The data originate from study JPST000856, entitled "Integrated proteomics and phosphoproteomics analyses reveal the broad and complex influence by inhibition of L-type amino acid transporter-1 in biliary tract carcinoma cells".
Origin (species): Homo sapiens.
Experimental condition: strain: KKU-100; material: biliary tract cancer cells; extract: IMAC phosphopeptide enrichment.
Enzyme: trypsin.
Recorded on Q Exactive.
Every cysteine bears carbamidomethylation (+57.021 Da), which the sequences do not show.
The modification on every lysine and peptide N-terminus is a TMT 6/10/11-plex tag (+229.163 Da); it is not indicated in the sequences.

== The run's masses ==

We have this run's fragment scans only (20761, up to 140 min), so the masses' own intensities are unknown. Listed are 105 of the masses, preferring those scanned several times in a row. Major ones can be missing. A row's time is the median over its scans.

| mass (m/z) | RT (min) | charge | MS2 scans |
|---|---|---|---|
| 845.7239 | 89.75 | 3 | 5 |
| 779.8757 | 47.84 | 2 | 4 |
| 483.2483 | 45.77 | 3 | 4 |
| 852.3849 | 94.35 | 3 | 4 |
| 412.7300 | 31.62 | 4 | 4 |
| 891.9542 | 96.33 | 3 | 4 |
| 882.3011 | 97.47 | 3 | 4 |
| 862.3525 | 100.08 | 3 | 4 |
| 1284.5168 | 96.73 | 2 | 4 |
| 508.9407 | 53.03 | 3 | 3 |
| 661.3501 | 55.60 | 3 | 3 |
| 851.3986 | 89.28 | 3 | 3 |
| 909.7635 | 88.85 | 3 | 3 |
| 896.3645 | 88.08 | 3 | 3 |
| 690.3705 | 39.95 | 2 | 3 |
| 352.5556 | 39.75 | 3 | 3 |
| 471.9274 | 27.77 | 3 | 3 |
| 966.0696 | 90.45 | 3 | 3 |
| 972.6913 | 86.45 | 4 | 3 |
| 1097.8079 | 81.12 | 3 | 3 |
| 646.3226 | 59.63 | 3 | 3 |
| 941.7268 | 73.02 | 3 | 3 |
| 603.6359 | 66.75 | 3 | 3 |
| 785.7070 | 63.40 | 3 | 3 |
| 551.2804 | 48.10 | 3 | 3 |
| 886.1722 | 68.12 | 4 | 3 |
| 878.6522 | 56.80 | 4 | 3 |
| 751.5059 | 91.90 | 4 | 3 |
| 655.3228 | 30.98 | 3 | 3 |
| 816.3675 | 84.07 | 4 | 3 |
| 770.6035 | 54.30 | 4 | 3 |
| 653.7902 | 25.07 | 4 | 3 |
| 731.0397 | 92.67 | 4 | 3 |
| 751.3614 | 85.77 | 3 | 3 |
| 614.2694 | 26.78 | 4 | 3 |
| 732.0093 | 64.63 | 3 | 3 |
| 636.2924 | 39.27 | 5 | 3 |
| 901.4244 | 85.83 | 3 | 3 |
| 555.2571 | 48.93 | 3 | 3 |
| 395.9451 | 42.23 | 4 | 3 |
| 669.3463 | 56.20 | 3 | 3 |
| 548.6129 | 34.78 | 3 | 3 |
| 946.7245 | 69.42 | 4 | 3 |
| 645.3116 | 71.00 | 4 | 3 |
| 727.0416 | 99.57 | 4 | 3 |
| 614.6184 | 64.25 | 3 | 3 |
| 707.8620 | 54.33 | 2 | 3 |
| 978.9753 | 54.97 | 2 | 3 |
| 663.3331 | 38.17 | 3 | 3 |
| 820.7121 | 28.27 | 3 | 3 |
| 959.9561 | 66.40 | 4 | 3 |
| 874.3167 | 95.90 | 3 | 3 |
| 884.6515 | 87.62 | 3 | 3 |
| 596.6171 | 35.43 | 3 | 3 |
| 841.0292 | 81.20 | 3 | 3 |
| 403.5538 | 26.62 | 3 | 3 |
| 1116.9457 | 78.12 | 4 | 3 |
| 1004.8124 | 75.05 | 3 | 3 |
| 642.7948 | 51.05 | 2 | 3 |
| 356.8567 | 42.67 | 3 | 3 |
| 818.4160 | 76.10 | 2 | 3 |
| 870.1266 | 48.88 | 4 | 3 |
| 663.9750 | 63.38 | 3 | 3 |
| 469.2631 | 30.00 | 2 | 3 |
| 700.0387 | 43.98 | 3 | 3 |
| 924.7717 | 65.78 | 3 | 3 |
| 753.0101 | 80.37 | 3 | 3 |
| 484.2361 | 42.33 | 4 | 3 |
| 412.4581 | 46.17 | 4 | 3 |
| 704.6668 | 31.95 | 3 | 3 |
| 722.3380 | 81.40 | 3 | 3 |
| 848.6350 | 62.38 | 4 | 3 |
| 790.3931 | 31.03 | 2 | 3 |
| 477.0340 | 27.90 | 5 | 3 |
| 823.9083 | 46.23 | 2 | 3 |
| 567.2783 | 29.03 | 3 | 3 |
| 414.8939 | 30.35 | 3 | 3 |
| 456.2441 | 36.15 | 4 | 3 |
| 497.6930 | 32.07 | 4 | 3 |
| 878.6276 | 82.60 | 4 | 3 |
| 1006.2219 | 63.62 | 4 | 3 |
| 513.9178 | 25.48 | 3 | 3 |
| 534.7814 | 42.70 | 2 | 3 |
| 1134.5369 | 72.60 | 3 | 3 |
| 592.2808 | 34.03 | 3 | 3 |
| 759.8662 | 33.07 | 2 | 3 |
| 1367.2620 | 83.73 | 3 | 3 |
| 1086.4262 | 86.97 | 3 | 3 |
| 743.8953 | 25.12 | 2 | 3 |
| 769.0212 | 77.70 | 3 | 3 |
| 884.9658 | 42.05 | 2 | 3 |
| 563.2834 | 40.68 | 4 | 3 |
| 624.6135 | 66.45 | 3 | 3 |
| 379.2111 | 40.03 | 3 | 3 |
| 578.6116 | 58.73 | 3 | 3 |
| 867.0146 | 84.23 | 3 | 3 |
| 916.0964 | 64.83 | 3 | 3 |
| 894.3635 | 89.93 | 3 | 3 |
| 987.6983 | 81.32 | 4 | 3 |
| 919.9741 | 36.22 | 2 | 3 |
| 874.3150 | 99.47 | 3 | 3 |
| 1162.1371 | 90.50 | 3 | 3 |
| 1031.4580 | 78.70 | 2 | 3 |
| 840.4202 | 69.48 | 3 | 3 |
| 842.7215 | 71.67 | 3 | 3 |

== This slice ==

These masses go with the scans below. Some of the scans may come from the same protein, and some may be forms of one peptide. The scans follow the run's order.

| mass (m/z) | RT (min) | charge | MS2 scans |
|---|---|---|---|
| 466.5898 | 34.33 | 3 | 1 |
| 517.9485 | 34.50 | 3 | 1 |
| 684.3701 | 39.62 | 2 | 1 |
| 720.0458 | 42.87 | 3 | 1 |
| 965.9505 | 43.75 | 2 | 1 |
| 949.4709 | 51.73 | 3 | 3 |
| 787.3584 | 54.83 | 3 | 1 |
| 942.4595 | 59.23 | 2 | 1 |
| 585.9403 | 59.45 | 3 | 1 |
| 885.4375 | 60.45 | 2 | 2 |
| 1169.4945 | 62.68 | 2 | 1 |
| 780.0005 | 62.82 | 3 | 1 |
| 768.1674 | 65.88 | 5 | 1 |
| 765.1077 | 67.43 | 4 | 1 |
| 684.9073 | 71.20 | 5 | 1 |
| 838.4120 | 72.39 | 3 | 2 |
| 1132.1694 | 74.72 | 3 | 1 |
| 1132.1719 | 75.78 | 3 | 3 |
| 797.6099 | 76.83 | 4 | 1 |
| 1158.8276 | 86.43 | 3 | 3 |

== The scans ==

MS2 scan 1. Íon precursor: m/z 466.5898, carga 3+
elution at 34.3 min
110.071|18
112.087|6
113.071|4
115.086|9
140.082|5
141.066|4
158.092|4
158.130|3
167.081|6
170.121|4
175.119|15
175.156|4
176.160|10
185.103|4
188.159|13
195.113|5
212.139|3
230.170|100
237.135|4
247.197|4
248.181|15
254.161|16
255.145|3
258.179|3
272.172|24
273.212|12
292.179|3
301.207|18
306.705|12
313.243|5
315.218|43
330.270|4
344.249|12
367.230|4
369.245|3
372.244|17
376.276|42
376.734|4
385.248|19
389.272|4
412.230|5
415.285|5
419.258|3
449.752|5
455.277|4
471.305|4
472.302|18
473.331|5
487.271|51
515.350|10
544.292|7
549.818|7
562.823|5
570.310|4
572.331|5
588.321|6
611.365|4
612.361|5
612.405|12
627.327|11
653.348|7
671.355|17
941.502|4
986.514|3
Labelled peaks: 376.276 [y1 +K]; 315.218 [y3^2+ +PR]; 301.207 [b1 +A]; 372.244 [b2 +A]; 487.271 [b3 +D]; 588.321 [b4 +T]; 515.350 [y2-NH3]; 258.179 [y2-NH3^2+]; 612.405 [y3-NH3]; 306.705 [y3-NH3^2+]; 570.310 [b4-H2O]; 671.355 [b5-H3PO4]; 273.212 [a1]; 344.249 [a2]; 112.087 [imm R-NH3]; 230.170 [tag ion]
Possible identities: {"AADTT[+79.9663]PRK": 0.95}

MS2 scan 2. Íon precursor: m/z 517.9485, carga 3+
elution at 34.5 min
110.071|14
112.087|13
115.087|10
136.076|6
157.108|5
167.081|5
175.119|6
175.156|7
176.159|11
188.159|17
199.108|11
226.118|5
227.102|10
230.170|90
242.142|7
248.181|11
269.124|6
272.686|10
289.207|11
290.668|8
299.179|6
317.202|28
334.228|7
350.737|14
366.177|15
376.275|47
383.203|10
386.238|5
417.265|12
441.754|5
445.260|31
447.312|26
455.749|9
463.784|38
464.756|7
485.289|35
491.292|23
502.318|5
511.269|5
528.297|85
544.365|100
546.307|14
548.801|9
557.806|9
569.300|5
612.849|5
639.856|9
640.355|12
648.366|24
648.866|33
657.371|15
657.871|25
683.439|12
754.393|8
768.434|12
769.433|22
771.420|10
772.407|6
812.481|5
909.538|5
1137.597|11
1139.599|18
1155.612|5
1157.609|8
Labelled peaks: 376.275 [y1 +K]; 447.312 [y2 +A]; 544.365 [y3 +P]; 272.686 [y3^2+]; 350.737 [y4^2+ +R]; 463.784 [y6^2+ +PE]; 317.202 [b1 +S]; 445.260 [b2 +Q]; 683.439 [y4-NH3]; 812.481 [y5-NH3]; 909.538 [y6-NH3]; 528.297 [b3-H3PO4]; 754.393 [b5-H3PO4]; 455.749 [b6-H3PO4^2+]; 289.207 [a1]; 417.265 [a2]; 485.289 [precursor-H3PO4^3+]; 199.108 [int PE-CO]; 227.102 [int PE]; 383.203 [int PER]; 112.087 [imm R-NH3]; 230.170 [tag ion]
Possible identities: {"SQT[+79.9663]PERPAK": 0.99}

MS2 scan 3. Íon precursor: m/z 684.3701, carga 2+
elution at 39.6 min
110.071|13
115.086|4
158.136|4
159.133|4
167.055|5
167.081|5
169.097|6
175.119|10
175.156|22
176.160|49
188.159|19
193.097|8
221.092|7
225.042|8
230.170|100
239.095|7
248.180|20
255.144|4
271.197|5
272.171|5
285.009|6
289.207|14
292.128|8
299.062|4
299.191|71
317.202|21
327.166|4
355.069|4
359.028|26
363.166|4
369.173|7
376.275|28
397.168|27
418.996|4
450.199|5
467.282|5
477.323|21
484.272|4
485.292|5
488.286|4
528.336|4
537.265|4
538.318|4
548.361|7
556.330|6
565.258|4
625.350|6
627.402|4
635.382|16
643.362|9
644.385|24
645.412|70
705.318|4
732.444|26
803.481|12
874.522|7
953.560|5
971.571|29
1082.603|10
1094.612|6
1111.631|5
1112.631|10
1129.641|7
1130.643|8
Labelled peaks: 376.275 [y1 +K]; 477.323 [y2 +T]; 548.361 [y3 +A]; 645.412 [y4 +P]; 732.444 [y5 +S]; 803.481 [y6 +A]; 874.522 [y7 +A]; 971.571 [y8 +P]; 397.168 [b1 +S[+79.9663]]; 565.258 [b3 +PA]; 627.402 [y4-H2O]; 953.560 [y8-H2O]; 467.282 [b3-H3PO4]; 538.318 [b4-H3PO4]; 625.350 [b5-H3PO4]; 705.318 [b5-H2O]; 369.173 [a1]; 537.265 [a3]; 635.382 [precursor-H3PO4^2+]; 327.166 [int PAAS]; 230.170 [tag ion]
Possible identities: {"S[+79.9663]PAASPATK": 0.99}

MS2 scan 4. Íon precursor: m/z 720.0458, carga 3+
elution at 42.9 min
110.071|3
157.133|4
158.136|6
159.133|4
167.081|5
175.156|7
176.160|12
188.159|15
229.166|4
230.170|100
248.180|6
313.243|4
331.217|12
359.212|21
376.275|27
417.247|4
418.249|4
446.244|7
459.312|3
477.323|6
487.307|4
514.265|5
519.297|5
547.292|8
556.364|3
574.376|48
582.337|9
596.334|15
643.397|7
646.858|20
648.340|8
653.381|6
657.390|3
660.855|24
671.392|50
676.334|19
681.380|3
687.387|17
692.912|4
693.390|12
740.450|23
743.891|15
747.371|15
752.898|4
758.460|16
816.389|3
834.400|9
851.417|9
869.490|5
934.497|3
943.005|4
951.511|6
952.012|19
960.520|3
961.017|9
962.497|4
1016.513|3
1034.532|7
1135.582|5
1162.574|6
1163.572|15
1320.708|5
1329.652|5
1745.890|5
Labelled peaks: 376.275 [y1 +K]; 477.323 [y2 +T]; 574.376 [y3 +P]; 359.212 [b1 +E]; 446.244 [b2 +S]; 547.292 [b3 +T]; 676.334 [b4 +E]; 747.371 [b5 +A]; 834.400 [b6 +S]; 596.334 [b7^2+ +K]; 1320.708 [b8 +E]; 660.855 [b8^2+]; 459.312 [y2-H2O]; 556.364 [y3-H2O]; 643.397 [y4-H3PO4]; 740.450 [y5-H3PO4]; 869.490 [y6-H3PO4]; 657.390 [y8-H3PO4^2+]; 692.912 [y9-H3PO4^2+]; 816.389 [b6-H2O]; 743.891 [b10-H3PO4^2+]; 331.217 [a1]; 418.249 [a2]; 519.297 [a3]; 648.340 [a4]; 687.387 [precursor-H3PO4^3+]; 487.307 [int KE]; 671.392 [int SKEP]; 230.170 [tag ion]
Possible identities: {"ESTEASKEPS[+79.9663]PTK": 0.99}

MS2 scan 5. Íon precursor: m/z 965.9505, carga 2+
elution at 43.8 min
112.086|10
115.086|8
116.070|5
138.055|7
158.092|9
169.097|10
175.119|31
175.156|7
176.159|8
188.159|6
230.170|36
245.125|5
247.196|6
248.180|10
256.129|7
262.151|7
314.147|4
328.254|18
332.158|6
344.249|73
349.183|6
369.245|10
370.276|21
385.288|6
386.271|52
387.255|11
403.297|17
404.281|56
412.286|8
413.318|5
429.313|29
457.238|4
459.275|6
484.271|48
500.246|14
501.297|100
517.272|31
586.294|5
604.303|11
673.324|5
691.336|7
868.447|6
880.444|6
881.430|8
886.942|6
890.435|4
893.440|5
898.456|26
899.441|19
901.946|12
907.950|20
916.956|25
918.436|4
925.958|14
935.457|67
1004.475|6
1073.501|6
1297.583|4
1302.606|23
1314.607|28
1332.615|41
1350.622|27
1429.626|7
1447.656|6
Labelled peaks: 175.119 [y1 +R]; 262.151 [y2 +S]; 349.183 [y3 +S]; 517.272 [y5 +PA]; 604.303 [y6 +S]; 691.336 [y7 +S]; 935.457 [y9 +PF]; 386.271 [b1 +R]; 501.297 [b2 +N[+0.9840]]; 158.092 [y1-NH3]; 245.125 [y2-NH3]; 332.158 [y3-NH3]; 500.246 [y5-NH3]; 586.294 [y6-H2O]; 673.324 [y7-H2O]; 918.436 [y9-NH3]; 1004.475 [y10-H2O]; 1332.615 [y14-H3PO4]; 484.271 [b2-NH3]; 898.456 [b7-H3PO4]; 916.956 [precursor-H3PO4^2+]; 169.097 [int PA]; 256.129 [int SPA]; 112.086 [imm R-NH3]; 230.170 [tag ion]
Possible identities: {"RN[+0.9840]GPS[+79.9663]SSPFSSPASSR": 0.90}

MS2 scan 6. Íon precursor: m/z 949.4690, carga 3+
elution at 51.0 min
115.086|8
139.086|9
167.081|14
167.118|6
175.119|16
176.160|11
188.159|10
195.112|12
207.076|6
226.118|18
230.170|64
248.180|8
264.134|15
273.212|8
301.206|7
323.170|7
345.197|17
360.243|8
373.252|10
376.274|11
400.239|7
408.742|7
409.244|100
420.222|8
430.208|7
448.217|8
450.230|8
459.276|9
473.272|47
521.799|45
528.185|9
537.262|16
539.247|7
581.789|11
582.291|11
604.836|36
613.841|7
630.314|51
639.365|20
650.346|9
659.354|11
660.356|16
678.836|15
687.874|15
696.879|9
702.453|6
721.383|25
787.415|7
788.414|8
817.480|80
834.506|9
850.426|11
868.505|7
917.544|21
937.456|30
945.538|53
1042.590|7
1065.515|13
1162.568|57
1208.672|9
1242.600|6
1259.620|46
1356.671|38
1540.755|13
Labelled peaks: 175.119 [y1 +R]; 450.230 [y4 +STS]; 537.262 [y5 +S]; 650.346 [y6 +L]; 721.383 [y7 +A]; 850.426 [y8 +E]; 937.456 [y9 +S]; 1065.515 [y10 +Q]; 1162.568 [y11 +P]; 581.789 [y11^2+]; 1259.620 [y12 +P]; 630.314 [y12^2+]; 1356.671 [y13 +P]; 678.836 [y13^2+]; 1540.755 [y15 +PS]; 345.197 [b1 +D]; 702.453 [b2 +K]; 817.480 [b3 +D]; 409.244 [b3^2+]; 945.538 [b4 +Q]; 473.272 [b4^2+]; 1042.590 [b5 +P]; 521.799 [b5^2+]; 1242.600 [b19^2+]; 400.239 [b3-H2O^2+]; 1208.672 [b7-H3PO4]; 604.836 [b7-H3PO4^2+]; 696.879 [b9-H3PO4^2+]; 917.544 [a4]; 167.118 [int PP-CO]; 195.112 [int PP]; 226.118 [int QP]; 323.170 [int QPP]; 420.222 [int PPPQ]; 539.247 [int PPQSE]; 230.170 [tag ion]; 582.291 [y11^2+ isotope]
Possible identities: {"DKDQPPS[+79.9663]PSPPPQSEALSSTSR": 0.95}

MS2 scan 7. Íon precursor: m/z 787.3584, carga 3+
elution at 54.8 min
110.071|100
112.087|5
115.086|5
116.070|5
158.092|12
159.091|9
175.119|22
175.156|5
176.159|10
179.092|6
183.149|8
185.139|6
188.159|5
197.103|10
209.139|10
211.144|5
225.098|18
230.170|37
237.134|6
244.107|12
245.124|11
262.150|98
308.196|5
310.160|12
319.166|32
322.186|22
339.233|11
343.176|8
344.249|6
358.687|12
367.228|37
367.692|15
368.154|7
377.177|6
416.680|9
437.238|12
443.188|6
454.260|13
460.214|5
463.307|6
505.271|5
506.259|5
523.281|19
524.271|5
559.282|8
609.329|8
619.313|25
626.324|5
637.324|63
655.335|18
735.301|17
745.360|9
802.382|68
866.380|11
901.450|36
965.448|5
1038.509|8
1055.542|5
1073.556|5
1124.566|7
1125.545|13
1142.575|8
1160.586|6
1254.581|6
Labelled peaks: 175.119 [y1 +R]; 262.150 [y2 +S]; 377.177 [y3 +D]; 866.380 [y7]; 965.448 [y8 +V]; 367.228 [b1 +H]; 454.260 [b2 +S]; 735.301 [b4 +S[+79.9663]N]; 368.154 [b4^2+]; 416.680 [b5^2+ +P]; 158.092 [y1-NH3]; 245.124 [y2-NH3]; 460.214 [y4-CH4SO]; 559.282 [y5-CH4SO]; 745.360 [y6-CH4SO]; 802.382 [y7-CH4SO]; 901.450 [y8-CH4SO]; 1038.509 [y9-CH4SO]; 1125.545 [y10-CH4SO]; 1254.581 [y11-CH4SO]; 523.281 [b3-H3PO4]; 637.324 [b4-H3PO4]; 319.166 [b4-H3PO4^2+]; 367.692 [b5-H3PO4^2+]; 1073.556 [b8-H3PO4]; 1160.586 [b9-H3PO4]; 339.233 [a1]; 183.149 [int PL-CO]; 197.103 [int SH-CO]; 209.139 [int HV-CO]; 211.144 [int PL]; 225.098 [int SH]; 237.134 [int HV]; 244.107 [int GW]; 308.196 [int PPL]; 343.176 [int VGW]; 437.238 [int PPLE]; 524.271 [int PPLES]; 110.071 [imm H]; 112.087 [imm R-NH3]; 159.091 [imm W]; 230.170 [tag ion]
Possible identities: {"HSS[+79.9663]NPPLESHVGWVM[+15.9949]DSR": 0.98}

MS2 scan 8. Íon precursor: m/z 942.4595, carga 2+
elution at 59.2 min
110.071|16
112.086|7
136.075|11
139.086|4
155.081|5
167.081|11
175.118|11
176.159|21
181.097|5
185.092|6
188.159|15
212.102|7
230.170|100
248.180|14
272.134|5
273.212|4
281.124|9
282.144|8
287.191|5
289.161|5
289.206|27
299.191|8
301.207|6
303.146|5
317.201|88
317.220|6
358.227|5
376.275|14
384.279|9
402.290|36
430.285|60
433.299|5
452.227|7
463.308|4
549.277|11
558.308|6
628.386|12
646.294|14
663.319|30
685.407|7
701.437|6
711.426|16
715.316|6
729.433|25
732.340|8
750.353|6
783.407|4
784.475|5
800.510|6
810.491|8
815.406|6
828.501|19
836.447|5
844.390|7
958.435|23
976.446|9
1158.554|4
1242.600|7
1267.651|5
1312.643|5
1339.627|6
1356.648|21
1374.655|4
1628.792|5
Labelled peaks: 289.161 [y2 +RN]; 452.227 [y3 +Y]; 663.319 [y5 +PN]; 317.201 [b1 +S]; 430.285 [b2 +L]; 628.386 [b4 +PT]; 729.433 [b5 +T]; 828.501 [b6 +V]; 272.134 [y2-NH3]; 646.294 [y5-NH3]; 732.340 [y6-H3PO4]; 958.435 [y8-H3PO4]; 1158.554 [y10-H3PO4]; 1356.648 [y12-H3PO4]; 711.426 [b5-H2O]; 810.491 [b6-H2O]; 289.206 [a1]; 402.290 [a2]; 701.437 [a5]; 800.510 [a6]; 212.102 [int PN]; 112.086 [imm R-NH3]; 136.075 [imm Y]; 230.170 [tag ion]
Possible identities: {"SLPTTVPES[+79.9663]PNYRN": 0.99}

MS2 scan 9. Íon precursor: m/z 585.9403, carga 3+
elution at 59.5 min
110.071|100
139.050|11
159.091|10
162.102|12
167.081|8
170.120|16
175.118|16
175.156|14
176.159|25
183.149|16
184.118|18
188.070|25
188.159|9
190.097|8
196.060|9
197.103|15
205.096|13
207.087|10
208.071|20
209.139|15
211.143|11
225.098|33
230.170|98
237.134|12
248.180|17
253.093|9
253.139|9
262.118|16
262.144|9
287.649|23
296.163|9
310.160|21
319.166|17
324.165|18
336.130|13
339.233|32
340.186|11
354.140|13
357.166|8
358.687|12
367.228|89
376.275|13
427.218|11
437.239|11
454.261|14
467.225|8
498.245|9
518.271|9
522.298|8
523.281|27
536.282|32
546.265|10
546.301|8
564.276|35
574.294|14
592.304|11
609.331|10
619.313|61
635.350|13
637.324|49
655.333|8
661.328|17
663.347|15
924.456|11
Relative to scan 7, the neutral mass is about 604.25 Da lighter. The peaks in common include scan 7's b1 and b2. Shifted by that mass: that scan's y7 to 262.118 (y2 here).
Labelled peaks: 205.096 [y1 +W]; 262.118 [y2 +G]; 498.245 [y4 +HV]; 924.456 [y8]; 367.228 [b1 +H]; 184.118 [b1^2+]; 454.261 [b2 +S]; 523.281 [b3-H3PO4]; 262.144 [b3-H3PO4^2+]; 637.324 [b4-H3PO4]; 319.166 [b4-H3PO4^2+]; 339.233 [a1]; 324.165 [int SHV]; 336.130 [int ESH-H2O]; 340.186 [int PLE]; 354.140 [int ESH]; 427.218 [int PLES]; 437.239 [int PPLE]; 467.225 [int LESH]; 564.276 [int PLESH]; 661.328 [int PPLESH]; 663.347 [int PLESHV]; 110.071 [imm H]; 159.091 [imm W]; 230.170 [tag ion]
Possible identities: {"HSS[+79.9663]NPPLESHVGW": 0.98}

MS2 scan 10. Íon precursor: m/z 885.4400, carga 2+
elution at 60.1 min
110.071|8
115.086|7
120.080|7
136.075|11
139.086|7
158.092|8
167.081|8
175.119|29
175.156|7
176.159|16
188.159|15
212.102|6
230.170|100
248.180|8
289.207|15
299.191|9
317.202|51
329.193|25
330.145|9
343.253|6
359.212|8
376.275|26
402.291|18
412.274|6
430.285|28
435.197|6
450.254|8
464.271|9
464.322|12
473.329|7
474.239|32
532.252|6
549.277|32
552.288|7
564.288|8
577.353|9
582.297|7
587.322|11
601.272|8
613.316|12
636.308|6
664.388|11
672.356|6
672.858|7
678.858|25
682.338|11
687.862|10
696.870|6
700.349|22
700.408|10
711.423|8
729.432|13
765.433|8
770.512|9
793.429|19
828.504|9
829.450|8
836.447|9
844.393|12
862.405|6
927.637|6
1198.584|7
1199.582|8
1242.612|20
Relative to scan 8, the neutral mass is about 114.04 Da lighter. Recurring here: that scan's b1, b2, b5 and b6. Shifted by that mass: that scan's y2 to 175.119 (y1 here), y5 to 549.277 (y4 here).
Labelled peaks: 175.119 [y1 +R]; 549.277 [y4 +PNY]; 317.202 [b1 +S]; 430.285 [b2 +L]; 729.432 [b5 +PTT]; 828.504 [b6 +V]; 158.092 [y1-NH3]; 435.197 [y3-NH3]; 532.252 [y4-NH3]; 844.393 [y7-H3PO4]; 1242.612 [y11-H3PO4]; 412.274 [b2-H2O]; 711.423 [b5-H2O]; 289.207 [a1]; 402.291 [a2]; 836.447 [precursor-H3PO4^2+]; 136.075 [imm Y]; 230.170 [tag ion]
Possible identities: {"SLPTTVPES[+79.9663]PNYR": 0.95}

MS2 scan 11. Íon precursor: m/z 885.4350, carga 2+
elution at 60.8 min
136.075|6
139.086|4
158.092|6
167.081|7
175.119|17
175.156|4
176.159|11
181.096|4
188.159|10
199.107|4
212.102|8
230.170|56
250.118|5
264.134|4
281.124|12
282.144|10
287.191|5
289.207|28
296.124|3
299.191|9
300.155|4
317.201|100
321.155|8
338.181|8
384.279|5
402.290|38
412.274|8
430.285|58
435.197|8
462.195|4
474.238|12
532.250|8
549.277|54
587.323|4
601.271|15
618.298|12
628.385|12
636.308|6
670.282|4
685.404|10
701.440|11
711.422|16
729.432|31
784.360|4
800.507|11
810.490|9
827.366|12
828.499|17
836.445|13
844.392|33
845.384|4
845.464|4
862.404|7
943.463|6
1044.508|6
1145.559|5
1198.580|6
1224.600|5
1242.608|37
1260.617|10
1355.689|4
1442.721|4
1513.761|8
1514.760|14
The same precursor as scan 10. Shared peaks include that scan's b1, b2, b5, b6, y1 and y4.
Labelled peaks: 175.119 [y1 +R]; 338.181 [y2 +Y]; 549.277 [y4 +PN]; 317.201 [b1 +S]; 430.285 [b2 +L]; 628.385 [b4 +PT]; 729.432 [b5 +T]; 828.499 [b6 +V]; 158.092 [y1-NH3]; 321.155 [y2-NH3]; 435.197 [y3-NH3]; 532.250 [y4-NH3]; 618.298 [y5-H3PO4]; 844.392 [y7-H3PO4]; 943.463 [y8-H3PO4]; 1044.508 [y9-H3PO4]; 1145.559 [y10-H3PO4]; 1242.608 [y11-H3PO4]; 1355.689 [y12-H3PO4]; 412.274 [b2-H2O]; 711.422 [b5-H2O]; 810.490 [b6-H2O]; 289.207 [a1]; 402.290 [a2]; 701.440 [a5]; 800.507 [a6]; 836.445 [precursor-H3PO4^2+]; 181.096 [int PT-H2O]; 199.107 [int PT]; 212.102 [int PN]; 282.144 [int PTT-H2O]; 300.155 [int PTT]; 136.075 [imm Y]; 230.170 [tag ion]
Possible identities: {"SLPTTVPES[+79.9663]PNYR": 0.99}

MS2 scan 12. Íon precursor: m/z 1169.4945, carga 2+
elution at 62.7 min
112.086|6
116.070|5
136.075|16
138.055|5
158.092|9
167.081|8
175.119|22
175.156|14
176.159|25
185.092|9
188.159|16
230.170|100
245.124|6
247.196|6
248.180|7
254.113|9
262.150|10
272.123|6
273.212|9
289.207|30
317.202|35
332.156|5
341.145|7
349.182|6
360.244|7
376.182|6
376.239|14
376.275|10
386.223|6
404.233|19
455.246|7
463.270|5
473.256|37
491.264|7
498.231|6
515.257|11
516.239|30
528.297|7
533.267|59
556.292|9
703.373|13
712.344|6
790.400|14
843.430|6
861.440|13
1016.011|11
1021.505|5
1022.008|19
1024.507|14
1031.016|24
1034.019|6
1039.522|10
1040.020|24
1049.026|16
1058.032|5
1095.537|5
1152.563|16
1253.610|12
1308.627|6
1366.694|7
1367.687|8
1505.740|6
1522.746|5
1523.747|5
Labelled peaks: 175.119 [y1 +R]; 262.150 [y2 +S]; 349.182 [y3 +S]; 533.267 [y5 +PS]; 703.373 [y7 +GI]; 790.400 [y8 +S]; 861.440 [y9 +A]; 1024.507 [y10 +Y]; 1095.537 [y11 +A]; 1152.563 [y12 +G]; 1253.610 [y13 +T]; 1366.694 [y14 +L]; 317.202 [b1 +S]; 404.233 [b2 +S]; 158.092 [y1-NH3]; 245.124 [y2-NH3]; 332.156 [y3-NH3]; 515.257 [y5-H2O]; 516.239 [y5-NH3]; 843.430 [y9-H2O]; 1522.746 [y16-H3PO4]; 386.223 [b2-H2O]; 473.256 [b3-H3PO4]; 289.207 [a1]; 376.239 [a2]; 167.081 [int PS-H2O]; 185.092 [int PS]; 254.113 [int PSS-H2O]; 272.123 [int PSS]; 112.086 [imm R-NH3]; 136.075 [imm Y]; 230.170 [tag ion]; 1367.687 [y14 isotope]; 1523.747 [y16-H3PO4 isotope]
Possible identities: {"SSS[+79.9663]M[+15.9949]SS[+79.9663]LTGAYASGIPSSSR": 0.40, "SSS[+79.9663]M[+15.9949]S[+79.9663]SLTGAYASGIPSSSR": 0.35, "SSSM[+15.9949]S[+79.9663]S[+79.9663]LTGAYASGIPSSSR": 0.15}

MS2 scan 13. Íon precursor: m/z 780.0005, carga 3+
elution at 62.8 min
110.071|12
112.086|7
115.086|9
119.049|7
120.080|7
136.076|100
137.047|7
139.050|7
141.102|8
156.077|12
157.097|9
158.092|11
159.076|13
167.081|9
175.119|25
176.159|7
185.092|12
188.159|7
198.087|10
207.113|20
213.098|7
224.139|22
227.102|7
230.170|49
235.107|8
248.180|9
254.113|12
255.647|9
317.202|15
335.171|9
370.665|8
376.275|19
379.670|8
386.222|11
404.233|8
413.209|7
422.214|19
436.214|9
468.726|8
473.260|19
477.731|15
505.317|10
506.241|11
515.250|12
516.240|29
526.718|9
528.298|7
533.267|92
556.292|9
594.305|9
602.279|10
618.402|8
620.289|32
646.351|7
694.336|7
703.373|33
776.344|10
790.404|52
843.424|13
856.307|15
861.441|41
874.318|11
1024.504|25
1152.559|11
Labelled peaks: 175.119 [y1 +R]; 436.214 [y4 +SSS]; 533.267 [y5 +P]; 646.351 [y6 +I]; 703.373 [y7 +G]; 790.404 [y8 +S]; 861.441 [y9 +A]; 1024.504 [y10 +Y]; 1152.559 [y12 +GA]; 317.202 [b1 +S]; 404.233 [b2 +S]; 158.092 [y1-NH3]; 516.240 [y5-NH3]; 843.424 [y9-H2O]; 422.214 [y9-H2O^2+]; 386.222 [b2-H2O]; 473.260 [b3-H3PO4]; 620.289 [b4-H3PO4]; 874.318 [b6-H3PO4]; 157.097 [int PS-CO]; 159.076 [int TG]; 167.081 [int PS-H2O]; 185.092 [int PS]; 207.113 [int AY-CO]; 235.107 [int AY]; 112.086 [imm R-NH3]; 136.076 [imm Y]; 230.170 [tag ion]
Possible identities: {"SSS[+79.9663]M[+15.9949]S[+79.9663]SLTGAYASGIPSSSR": 0.30, "SSS[+79.9663]M[+15.9949]SS[+79.9663]LTGAYASGIPSSSR": 0.30, "SSSM[+15.9949]S[+79.9663]S[+79.9663]LTGAYASGIPSSSR": 0.15, "SSS[+79.9663]M[+15.9949]SSLT[+79.9663]GAYASGIPSSSR": 0.05, "anything else": 0.20}

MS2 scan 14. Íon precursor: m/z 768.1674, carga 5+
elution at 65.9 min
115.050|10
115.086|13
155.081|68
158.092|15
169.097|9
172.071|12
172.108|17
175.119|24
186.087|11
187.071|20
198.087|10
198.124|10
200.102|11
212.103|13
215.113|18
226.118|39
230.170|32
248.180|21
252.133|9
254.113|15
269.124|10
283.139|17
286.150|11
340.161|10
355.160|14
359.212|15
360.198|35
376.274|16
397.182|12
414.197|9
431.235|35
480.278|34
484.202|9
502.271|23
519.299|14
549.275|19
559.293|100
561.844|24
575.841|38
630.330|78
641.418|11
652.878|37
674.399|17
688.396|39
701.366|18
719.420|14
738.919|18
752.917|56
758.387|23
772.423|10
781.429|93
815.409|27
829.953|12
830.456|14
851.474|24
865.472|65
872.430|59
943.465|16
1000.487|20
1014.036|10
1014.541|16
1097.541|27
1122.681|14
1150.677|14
Labelled peaks: 175.119 [y1 +R]; 360.198 [y4 +GAG]; 431.235 [y5 +A]; 502.271 [y6 +A]; 559.293 [y7 +G]; 630.330 [y8 +A]; 701.366 [y9 +A]; 758.387 [y10 +G]; 815.409 [y11 +G]; 872.430 [y12 +G]; 943.465 [y13 +A]; 1000.487 [y14 +G]; 1097.541 [y15 +P]; 549.275 [y15^2+]; 359.212 [b1 +E]; 519.299 [b7^2+]; 1150.677 [b8 +L]; 575.841 [b8^2+]; 652.878 [b10^2+ +PG]; 688.396 [b11^2+ +A]; 752.917 [b12^2+ +E]; 781.429 [b13^2+ +G]; 829.953 [b14^2+ +P]; 865.472 [b15^2+ +A]; 158.092 [y1-NH3]; 215.113 [y2-NH3]; 286.150 [y3-NH3]; 772.423 [b13-H2O^2+]; 1014.036 [b18-H3PO4^2+]; 1122.681 [a8]; 115.050 [int GG]; 155.081 [int PG]; 169.097 [int PA]; 172.071 [int GGG]; 186.087 [int GAG]; 187.071 [int EG]; 200.102 [int GAA]; 226.118 [int PGA]; 283.139 [int PGAG]; 340.161 [int PGAGG]; 355.160 [int PGAE]; 397.182 [int PGAGGG]; 230.170 [tag ion]; 830.456 [b14^2+ isotope]; 1014.541 [b18-H3PO4^2+ isotope]
Possible identities: {"ESPRPLQLPGAEGPAIS[+79.9663]DGEEGGGEPGAGGGAAGAAGAGR": 0.99}

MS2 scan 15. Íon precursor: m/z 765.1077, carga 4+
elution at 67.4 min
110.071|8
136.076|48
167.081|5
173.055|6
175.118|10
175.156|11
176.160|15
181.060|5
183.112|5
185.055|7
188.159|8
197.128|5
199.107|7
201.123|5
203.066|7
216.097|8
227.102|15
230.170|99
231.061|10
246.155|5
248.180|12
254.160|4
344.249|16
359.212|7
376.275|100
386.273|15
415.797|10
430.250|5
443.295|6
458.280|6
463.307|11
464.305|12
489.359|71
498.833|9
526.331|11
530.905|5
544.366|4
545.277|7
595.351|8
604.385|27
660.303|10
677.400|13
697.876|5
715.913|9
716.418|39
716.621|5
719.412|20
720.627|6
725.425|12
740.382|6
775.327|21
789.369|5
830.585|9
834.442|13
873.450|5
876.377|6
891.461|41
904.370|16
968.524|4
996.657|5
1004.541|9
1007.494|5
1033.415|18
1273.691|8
Labelled peaks: -
Possible identities: no reliable match

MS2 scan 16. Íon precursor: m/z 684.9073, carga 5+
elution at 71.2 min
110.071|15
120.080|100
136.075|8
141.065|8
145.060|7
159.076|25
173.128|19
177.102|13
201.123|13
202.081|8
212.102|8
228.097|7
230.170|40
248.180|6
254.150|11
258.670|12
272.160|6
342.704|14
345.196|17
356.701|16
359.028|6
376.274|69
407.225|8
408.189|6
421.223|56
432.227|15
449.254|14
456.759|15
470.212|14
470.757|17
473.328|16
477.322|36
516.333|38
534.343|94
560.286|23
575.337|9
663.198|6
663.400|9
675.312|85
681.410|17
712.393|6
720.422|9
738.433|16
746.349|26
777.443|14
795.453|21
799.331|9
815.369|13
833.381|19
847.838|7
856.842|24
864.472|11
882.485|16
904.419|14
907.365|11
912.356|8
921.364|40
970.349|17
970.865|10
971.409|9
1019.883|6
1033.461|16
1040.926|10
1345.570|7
Labelled peaks: 376.274 [y1 +K]; 477.322 [y2 +T]; 534.343 [y3 +G]; 681.410 [y4 +F]; 738.433 [y5 +G]; 795.453 [y6 +G]; 882.485 [y7 +S]; 345.196 [b1 +D]; 432.227 [b2 +S]; 560.286 [b3 +Q]; 675.312 [b4 +D]; 746.349 [b5 +A]; 833.381 [b6 +S]; 904.419 [b7 +A]; 1033.461 [b8 +E]; 970.349 [b15^2+]; 1019.883 [b16^2+ +V]; 516.333 [y3-H2O]; 258.670 [y3-H2O^2+]; 663.400 [y4-H2O]; 720.422 [y5-H2O]; 777.443 [y6-H2O]; 864.472 [y7-H2O]; 815.369 [b6-H2O]; 1345.570 [b11-H3PO4]; 799.331 [b13-H3PO4^2+]; 856.842 [b14-H3PO4^2+]; 921.364 [b15-H3PO4^2+]; 141.065 [int AS-H2O]; 145.060 [int SG]; 159.076 [int AS]; 173.128 [int SL-CO]; 201.123 [int SL]; 202.081 [int SGG]; 254.150 [int ASL-H2O]; 272.160 [int ASL]; 110.071 [imm H]; 120.080 [imm F]; 230.170 [tag ion]
Possible identities: {"DSQDASAEQS[+79.9663]DHDDEVASLASASGGFGTK": 0.99}

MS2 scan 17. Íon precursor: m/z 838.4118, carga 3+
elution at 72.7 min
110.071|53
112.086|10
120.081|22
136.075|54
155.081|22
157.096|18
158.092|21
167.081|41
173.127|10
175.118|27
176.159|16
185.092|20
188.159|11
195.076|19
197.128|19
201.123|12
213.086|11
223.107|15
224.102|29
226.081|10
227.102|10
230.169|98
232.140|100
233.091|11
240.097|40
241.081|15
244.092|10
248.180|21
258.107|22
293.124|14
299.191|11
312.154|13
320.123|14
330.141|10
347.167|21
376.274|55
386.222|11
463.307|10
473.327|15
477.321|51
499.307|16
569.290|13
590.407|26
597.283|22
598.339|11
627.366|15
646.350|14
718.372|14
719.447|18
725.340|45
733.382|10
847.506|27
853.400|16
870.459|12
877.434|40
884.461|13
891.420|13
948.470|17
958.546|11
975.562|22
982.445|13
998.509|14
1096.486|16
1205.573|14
Labelled peaks: 175.118 [y1 +R]; 232.140 [y2 +G]; 347.167 [y3 +N[+0.9840]]; 646.350 [y6 +SLV]; 733.382 [y7 +S]; 877.434 [y9 +GS]; 948.470 [y10 +A]; 1205.573 [y12 +EQ]; 597.283 [b3 +S[+79.9663]SL]; 725.340 [b4 +Q]; 853.400 [b5 +Q]; 982.445 [b6 +E]; 1096.486 [b7 +N]; 158.092 [y1-NH3]; 330.141 [y3-NH3]; 386.222 [b2-H3PO4]; 499.307 [b3-H3PO4]; 627.366 [b4-H3PO4]; 884.461 [b6-H3PO4]; 998.509 [b7-H3PO4]; 569.290 [a3]; 112.086 [imm R-NH3]; 230.169 [tag ion]
Possible identities: {"S[+79.9663]SLQQENLVEQAGSSSLVN[+0.9840]GR": 0.90}

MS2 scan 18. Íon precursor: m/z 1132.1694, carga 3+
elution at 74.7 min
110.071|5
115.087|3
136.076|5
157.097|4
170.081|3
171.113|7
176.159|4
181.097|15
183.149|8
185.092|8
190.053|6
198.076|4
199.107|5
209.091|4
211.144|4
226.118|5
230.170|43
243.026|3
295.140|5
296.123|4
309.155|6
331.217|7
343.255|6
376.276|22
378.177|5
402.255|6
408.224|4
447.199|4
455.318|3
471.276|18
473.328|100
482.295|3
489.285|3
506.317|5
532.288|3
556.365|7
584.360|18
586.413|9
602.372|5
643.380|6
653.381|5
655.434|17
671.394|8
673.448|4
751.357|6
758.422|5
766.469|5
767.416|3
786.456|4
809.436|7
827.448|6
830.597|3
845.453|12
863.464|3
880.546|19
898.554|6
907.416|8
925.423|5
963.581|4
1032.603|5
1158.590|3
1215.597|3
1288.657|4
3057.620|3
Labelled peaks: 376.276 [y1 +K]; 473.328 [y2 +P]; 586.413 [y3 +L]; 673.448 [y4 +S]; 898.554 [y6 +PQ]; 331.217 [b1 +T]; 402.255 [b2 +A]; 489.285 [b3 +S]; 602.372 [b4 +I]; 455.318 [y2-H2O]; 655.434 [y4-H2O]; 880.546 [y6-H2O]; 471.276 [b3-H2O]; 584.360 [b4-H2O]; 671.394 [b5-H3PO4]; 751.357 [b5-H2O]; 758.422 [b6-H3PO4]; 845.453 [b7-H3PO4]; 925.423 [b7-H2O]; 1158.590 [b10-H3PO4]; 1215.597 [b11-H3PO4]; 157.097 [int VG]; 171.113 [int TP-CO]; 181.097 [int TP-H2O]; 183.149 [int LP-CO]; 185.092 [int SP]; 199.107 [int TP]; 211.144 [int LP]; 226.118 [int PQ]; 136.076 [imm Y]; 230.170 [tag ion]
Possible identities: {"TASIS[+79.9663]SSPSEGT[+79.9663]PT[+79.9663]VGSYGCTPQSLPK": 0.35, "TASISSSPS[+79.9663]EGT[+79.9663]PTVGSYGCT[+79.9663]PQSLPK": 0.20, "TASISSS[+79.9663]PSEGT[+79.9663]PT[+79.9663]VGSYGCTPQSLPK": 0.10, "TASISS[+79.9663]SPSEGT[+79.9663]PT[+79.9663]VGSYGCTPQSLPK": 0.05, "anything else": 0.30}

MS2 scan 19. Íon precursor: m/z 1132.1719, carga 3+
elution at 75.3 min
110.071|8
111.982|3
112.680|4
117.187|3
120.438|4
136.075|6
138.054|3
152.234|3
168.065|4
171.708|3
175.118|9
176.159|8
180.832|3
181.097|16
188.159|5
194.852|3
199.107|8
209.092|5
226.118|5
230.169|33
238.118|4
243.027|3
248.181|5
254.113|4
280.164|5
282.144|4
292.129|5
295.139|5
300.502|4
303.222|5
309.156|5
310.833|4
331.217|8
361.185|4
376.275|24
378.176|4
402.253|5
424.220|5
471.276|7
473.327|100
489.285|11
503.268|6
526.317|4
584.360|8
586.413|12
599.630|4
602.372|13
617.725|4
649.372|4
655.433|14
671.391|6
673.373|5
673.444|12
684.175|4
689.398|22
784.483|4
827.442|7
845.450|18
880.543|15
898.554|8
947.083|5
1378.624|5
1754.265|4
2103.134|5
Labelled peaks: 376.275 [y1 +K]; 473.327 [y2 +P]; 586.413 [y3 +L]; 673.444 [y4 +S]; 898.554 [y6 +PQ]; 331.217 [b1 +T]; 402.253 [b2 +A]; 489.285 [b3 +S]; 602.372 [b4 +I]; 689.398 [b5 +S]; 655.433 [y4-H2O]; 880.543 [y6-H2O]; 471.276 [b3-H2O]; 584.360 [b4-H2O]; 671.391 [b5-H2O]; 845.450 [b7-H3PO4]; 303.222 [a1]; 181.097 [int TP-H2O]; 199.107 [int TP]; 226.118 [int PQ]; 136.075 [imm Y]; 230.169 [tag ion]
Possible identities: {"TASISSS[+79.9663]PS[+79.9663]EGTPTVGSYGCT[+79.9663]PQSLPK": 0.30, "TASISSS[+79.9663]PS[+79.9663]EGT[+79.9663]PTVGSYGCTPQSLPK": 0.20, "TASISS[+79.9663]SPS[+79.9663]EGTPTVGSYGCT[+79.9663]PQSLPK": 0.10, "TASISSS[+79.9663]PS[+79.9663]EGTPTVGS[+79.9663]YGCTPQSLPK": 0.05, "anything else": 0.35}

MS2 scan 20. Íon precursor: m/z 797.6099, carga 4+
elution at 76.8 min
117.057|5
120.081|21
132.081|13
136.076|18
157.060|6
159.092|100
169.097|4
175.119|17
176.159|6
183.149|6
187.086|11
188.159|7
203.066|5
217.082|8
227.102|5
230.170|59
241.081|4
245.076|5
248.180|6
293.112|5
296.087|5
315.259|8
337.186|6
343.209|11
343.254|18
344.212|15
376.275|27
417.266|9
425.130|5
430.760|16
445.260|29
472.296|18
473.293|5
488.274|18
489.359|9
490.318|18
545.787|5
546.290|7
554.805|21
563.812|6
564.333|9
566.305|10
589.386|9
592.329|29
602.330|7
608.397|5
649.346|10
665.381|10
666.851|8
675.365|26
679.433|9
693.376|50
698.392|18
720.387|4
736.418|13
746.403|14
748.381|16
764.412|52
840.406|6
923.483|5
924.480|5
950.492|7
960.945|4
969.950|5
Labelled peaks: 376.275 [y1 +K]; 490.318 [y2 +N]; 589.386 [y3 +V]; 430.760 [y5^2+ +RD]; 488.274 [y6^2+ +D]; 545.787 [y7^2+ +D]; 602.330 [y8^2+ +I]; 666.851 [y9^2+ +E]; 748.381 [y10^2+ +Y]; 344.212 [b1 +N]; 445.260 [b2 +T]; 592.329 [b3 +F]; 693.376 [b4 +T]; 764.412 [b5 +A]; 950.492 [b6 +W]; 473.293 [y2-NH3]; 840.406 [y12-H3PO4^2+]; 675.365 [b4-H2O]; 746.403 [b5-H2O]; 417.266 [a2]; 564.333 [a3]; 665.381 [a4]; 736.418 [a5]; 203.066 [int SD]; 217.082 [int DE-CO]; 245.076 [int DE]; 293.112 [int YE]; 120.081 [imm F]; 136.076 [imm Y]; 159.092 [imm W]; 230.170 [tag ion]
Possible identities: {"NTFTAWSDEES[+79.9663]DYEIDDRDVNK": 0.85, "NTFTAWS[+79.9663]DEESDYEIDDRDVNK": 0.15}

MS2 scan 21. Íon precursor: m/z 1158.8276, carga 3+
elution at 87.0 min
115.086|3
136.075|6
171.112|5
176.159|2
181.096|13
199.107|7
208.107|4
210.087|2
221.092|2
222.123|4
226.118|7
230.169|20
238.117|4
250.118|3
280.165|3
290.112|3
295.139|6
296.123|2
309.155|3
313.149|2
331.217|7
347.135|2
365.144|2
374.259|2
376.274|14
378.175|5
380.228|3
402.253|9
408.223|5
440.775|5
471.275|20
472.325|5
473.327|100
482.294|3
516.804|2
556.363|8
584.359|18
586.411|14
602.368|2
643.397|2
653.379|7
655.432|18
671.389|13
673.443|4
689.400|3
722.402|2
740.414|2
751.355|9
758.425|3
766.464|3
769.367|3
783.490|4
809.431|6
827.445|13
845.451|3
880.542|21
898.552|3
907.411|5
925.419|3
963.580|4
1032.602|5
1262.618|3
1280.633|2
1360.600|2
Labelled peaks: 376.274 [y1 +K]; 473.327 [y2 +P]; 586.411 [y3 +L]; 331.217 [b1 +T]; 402.253 [b2 +A]; 602.368 [b4 +SI]; 689.400 [b5 +S]; 655.432 [y4-H3PO4]; 783.490 [y5-H3PO4]; 880.542 [y6-H3PO4]; 440.775 [y6-H3PO4^2+]; 471.275 [b3-H2O]; 584.359 [b4-H2O]; 671.389 [b5-H2O]; 758.425 [b6-H2O]; 845.451 [b7-H3PO4]; 925.419 [b7-H2O]; 374.259 [a2]; 171.112 [int PT-CO]; 181.096 [int PT-H2O]; 199.107 [int PT]; 221.092 [int YG]; 226.118 [int PQ]; 365.144 [int GSYG]; 136.075 [imm Y]; 230.169 [tag ion]
Possible identities: {"TASISSS[+79.9663]PS[+79.9663]EGT[+79.9663]PTVGSYGCTPQS[+79.9663]LPK": 0.15, "TAS[+79.9663]ISSS[+79.9663]PS[+79.9663]EGT[+79.9663]PTVGSYGCTPQSLPK": 0.10, "TAS[+79.9663]ISSSPS[+79.9663]EGT[+79.9663]PT[+79.9663]VGSYGCTPQSLPK": 0.10, "TASISSS[+79.9663]PS[+79.9663]EGT[+79.9663]PTVGSYGCT[+79.9663]PQSLPK": 0.10, "anything else": 0.55}

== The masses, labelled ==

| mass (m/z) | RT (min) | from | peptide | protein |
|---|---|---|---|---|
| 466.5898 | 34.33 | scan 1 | AADTT[+79.9663]PRK | POM121 (or a close relative) |
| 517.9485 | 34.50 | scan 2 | SQT[+79.9663]PERPAK | POM121 (or a close relative) |
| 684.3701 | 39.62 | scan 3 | S[+79.9663]PAASPATK | MICALL1 |
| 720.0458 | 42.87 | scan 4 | ESTEASKEPS[+79.9663]PTK | BICD1 |
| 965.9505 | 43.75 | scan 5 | RN[+0.9840]GPS[+79.9663]SSPFSSPASSR | POM121 (or a close relative) |
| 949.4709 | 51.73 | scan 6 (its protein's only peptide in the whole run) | DKDQPPS[+79.9663]PSPPPQSEALSSTSR | MON1B (rests on one peptide) |
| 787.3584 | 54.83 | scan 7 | HSS[+79.9663]NPPLESHVGWVM[+15.9949]DSR | LARP1 |
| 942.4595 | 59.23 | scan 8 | SLPTTVPES[+79.9663]PNYRN | LARP1 |
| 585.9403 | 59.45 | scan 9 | HSS[+79.9663]NPPLESHVGW | LARP1 |
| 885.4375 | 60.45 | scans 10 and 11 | SLPTTVPES[+79.9663]PNYR | LARP1 |
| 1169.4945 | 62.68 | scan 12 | SSS[+79.9663]M[+15.9949]SS[+79.9663]LTGAYASGIPSSSR (site uncertain) | POM121 |
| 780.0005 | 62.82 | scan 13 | SSS[+79.9663]M[+15.9949]S[+79.9663]SLTGAYASGIPSSSR (site uncertain) | POM121 |
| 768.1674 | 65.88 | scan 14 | ESPRPLQLPGAEGPAIS[+79.9663]DGEEGGGEPGAGGGAAGAAGAGR | LARP1 |
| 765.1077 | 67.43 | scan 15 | unlabelled | - |
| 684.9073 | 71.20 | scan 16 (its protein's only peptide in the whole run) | DSQDASAEQS[+79.9663]DHDDEVASLASASGGFGTK | EDC4 (rests on one peptide) |
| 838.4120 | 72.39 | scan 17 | S[+79.9663]SLQQENLVEQAGSSSLVN[+0.9840]GR | MICALL1 |
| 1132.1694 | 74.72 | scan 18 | TASIS[+79.9663]SSPSEGT[+79.9663]PT[+79.9663]VGSYGCTPQSLPK (only a guess) | LARP1, if the peptide is right |
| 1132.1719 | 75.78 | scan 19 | TASISSS[+79.9663]PS[+79.9663]EGTPTVGSYGCT[+79.9663]PQSLPK (only a guess) | LARP1, if the peptide is right |
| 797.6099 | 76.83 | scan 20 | NTFTAWSDEES[+79.9663]DYEIDDRDVNK (site uncertain) | LARP1 |
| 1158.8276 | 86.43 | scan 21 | TASISSS[+79.9663]PS[+79.9663]EGT[+79.9663]PTVGSYGCTPQS[+79.9663]LPK (only a guess) | LARP1, if the peptide is right |

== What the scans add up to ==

- Scans 1, 2, 5, 12 and 13: 4 peptides of Nuclear envelope pore membrane protein POM 121 (POM121, Q96HA1). These scans cover residues 391-410, 429-453 and 481-488 of its 1249 residues. 3 of the peptides could also come from a close relative.
- Scans 3 and 17: 2 peptides of MICAL-like protein 1 (MICALL1, Q8N3F8). These scans cover residues 323-343 and 640-648 of its 863 residues.
- Scans 7, 8, 9, 10, 11, 14 and 20: 6 peptides of La-related protein 1 (LARP1, Q6PKG0). These scans cover residues 74-113, 621-642, 766-779 and 822-839 of its 1096 residues. Scans 18, 19 and 21 may belong here too.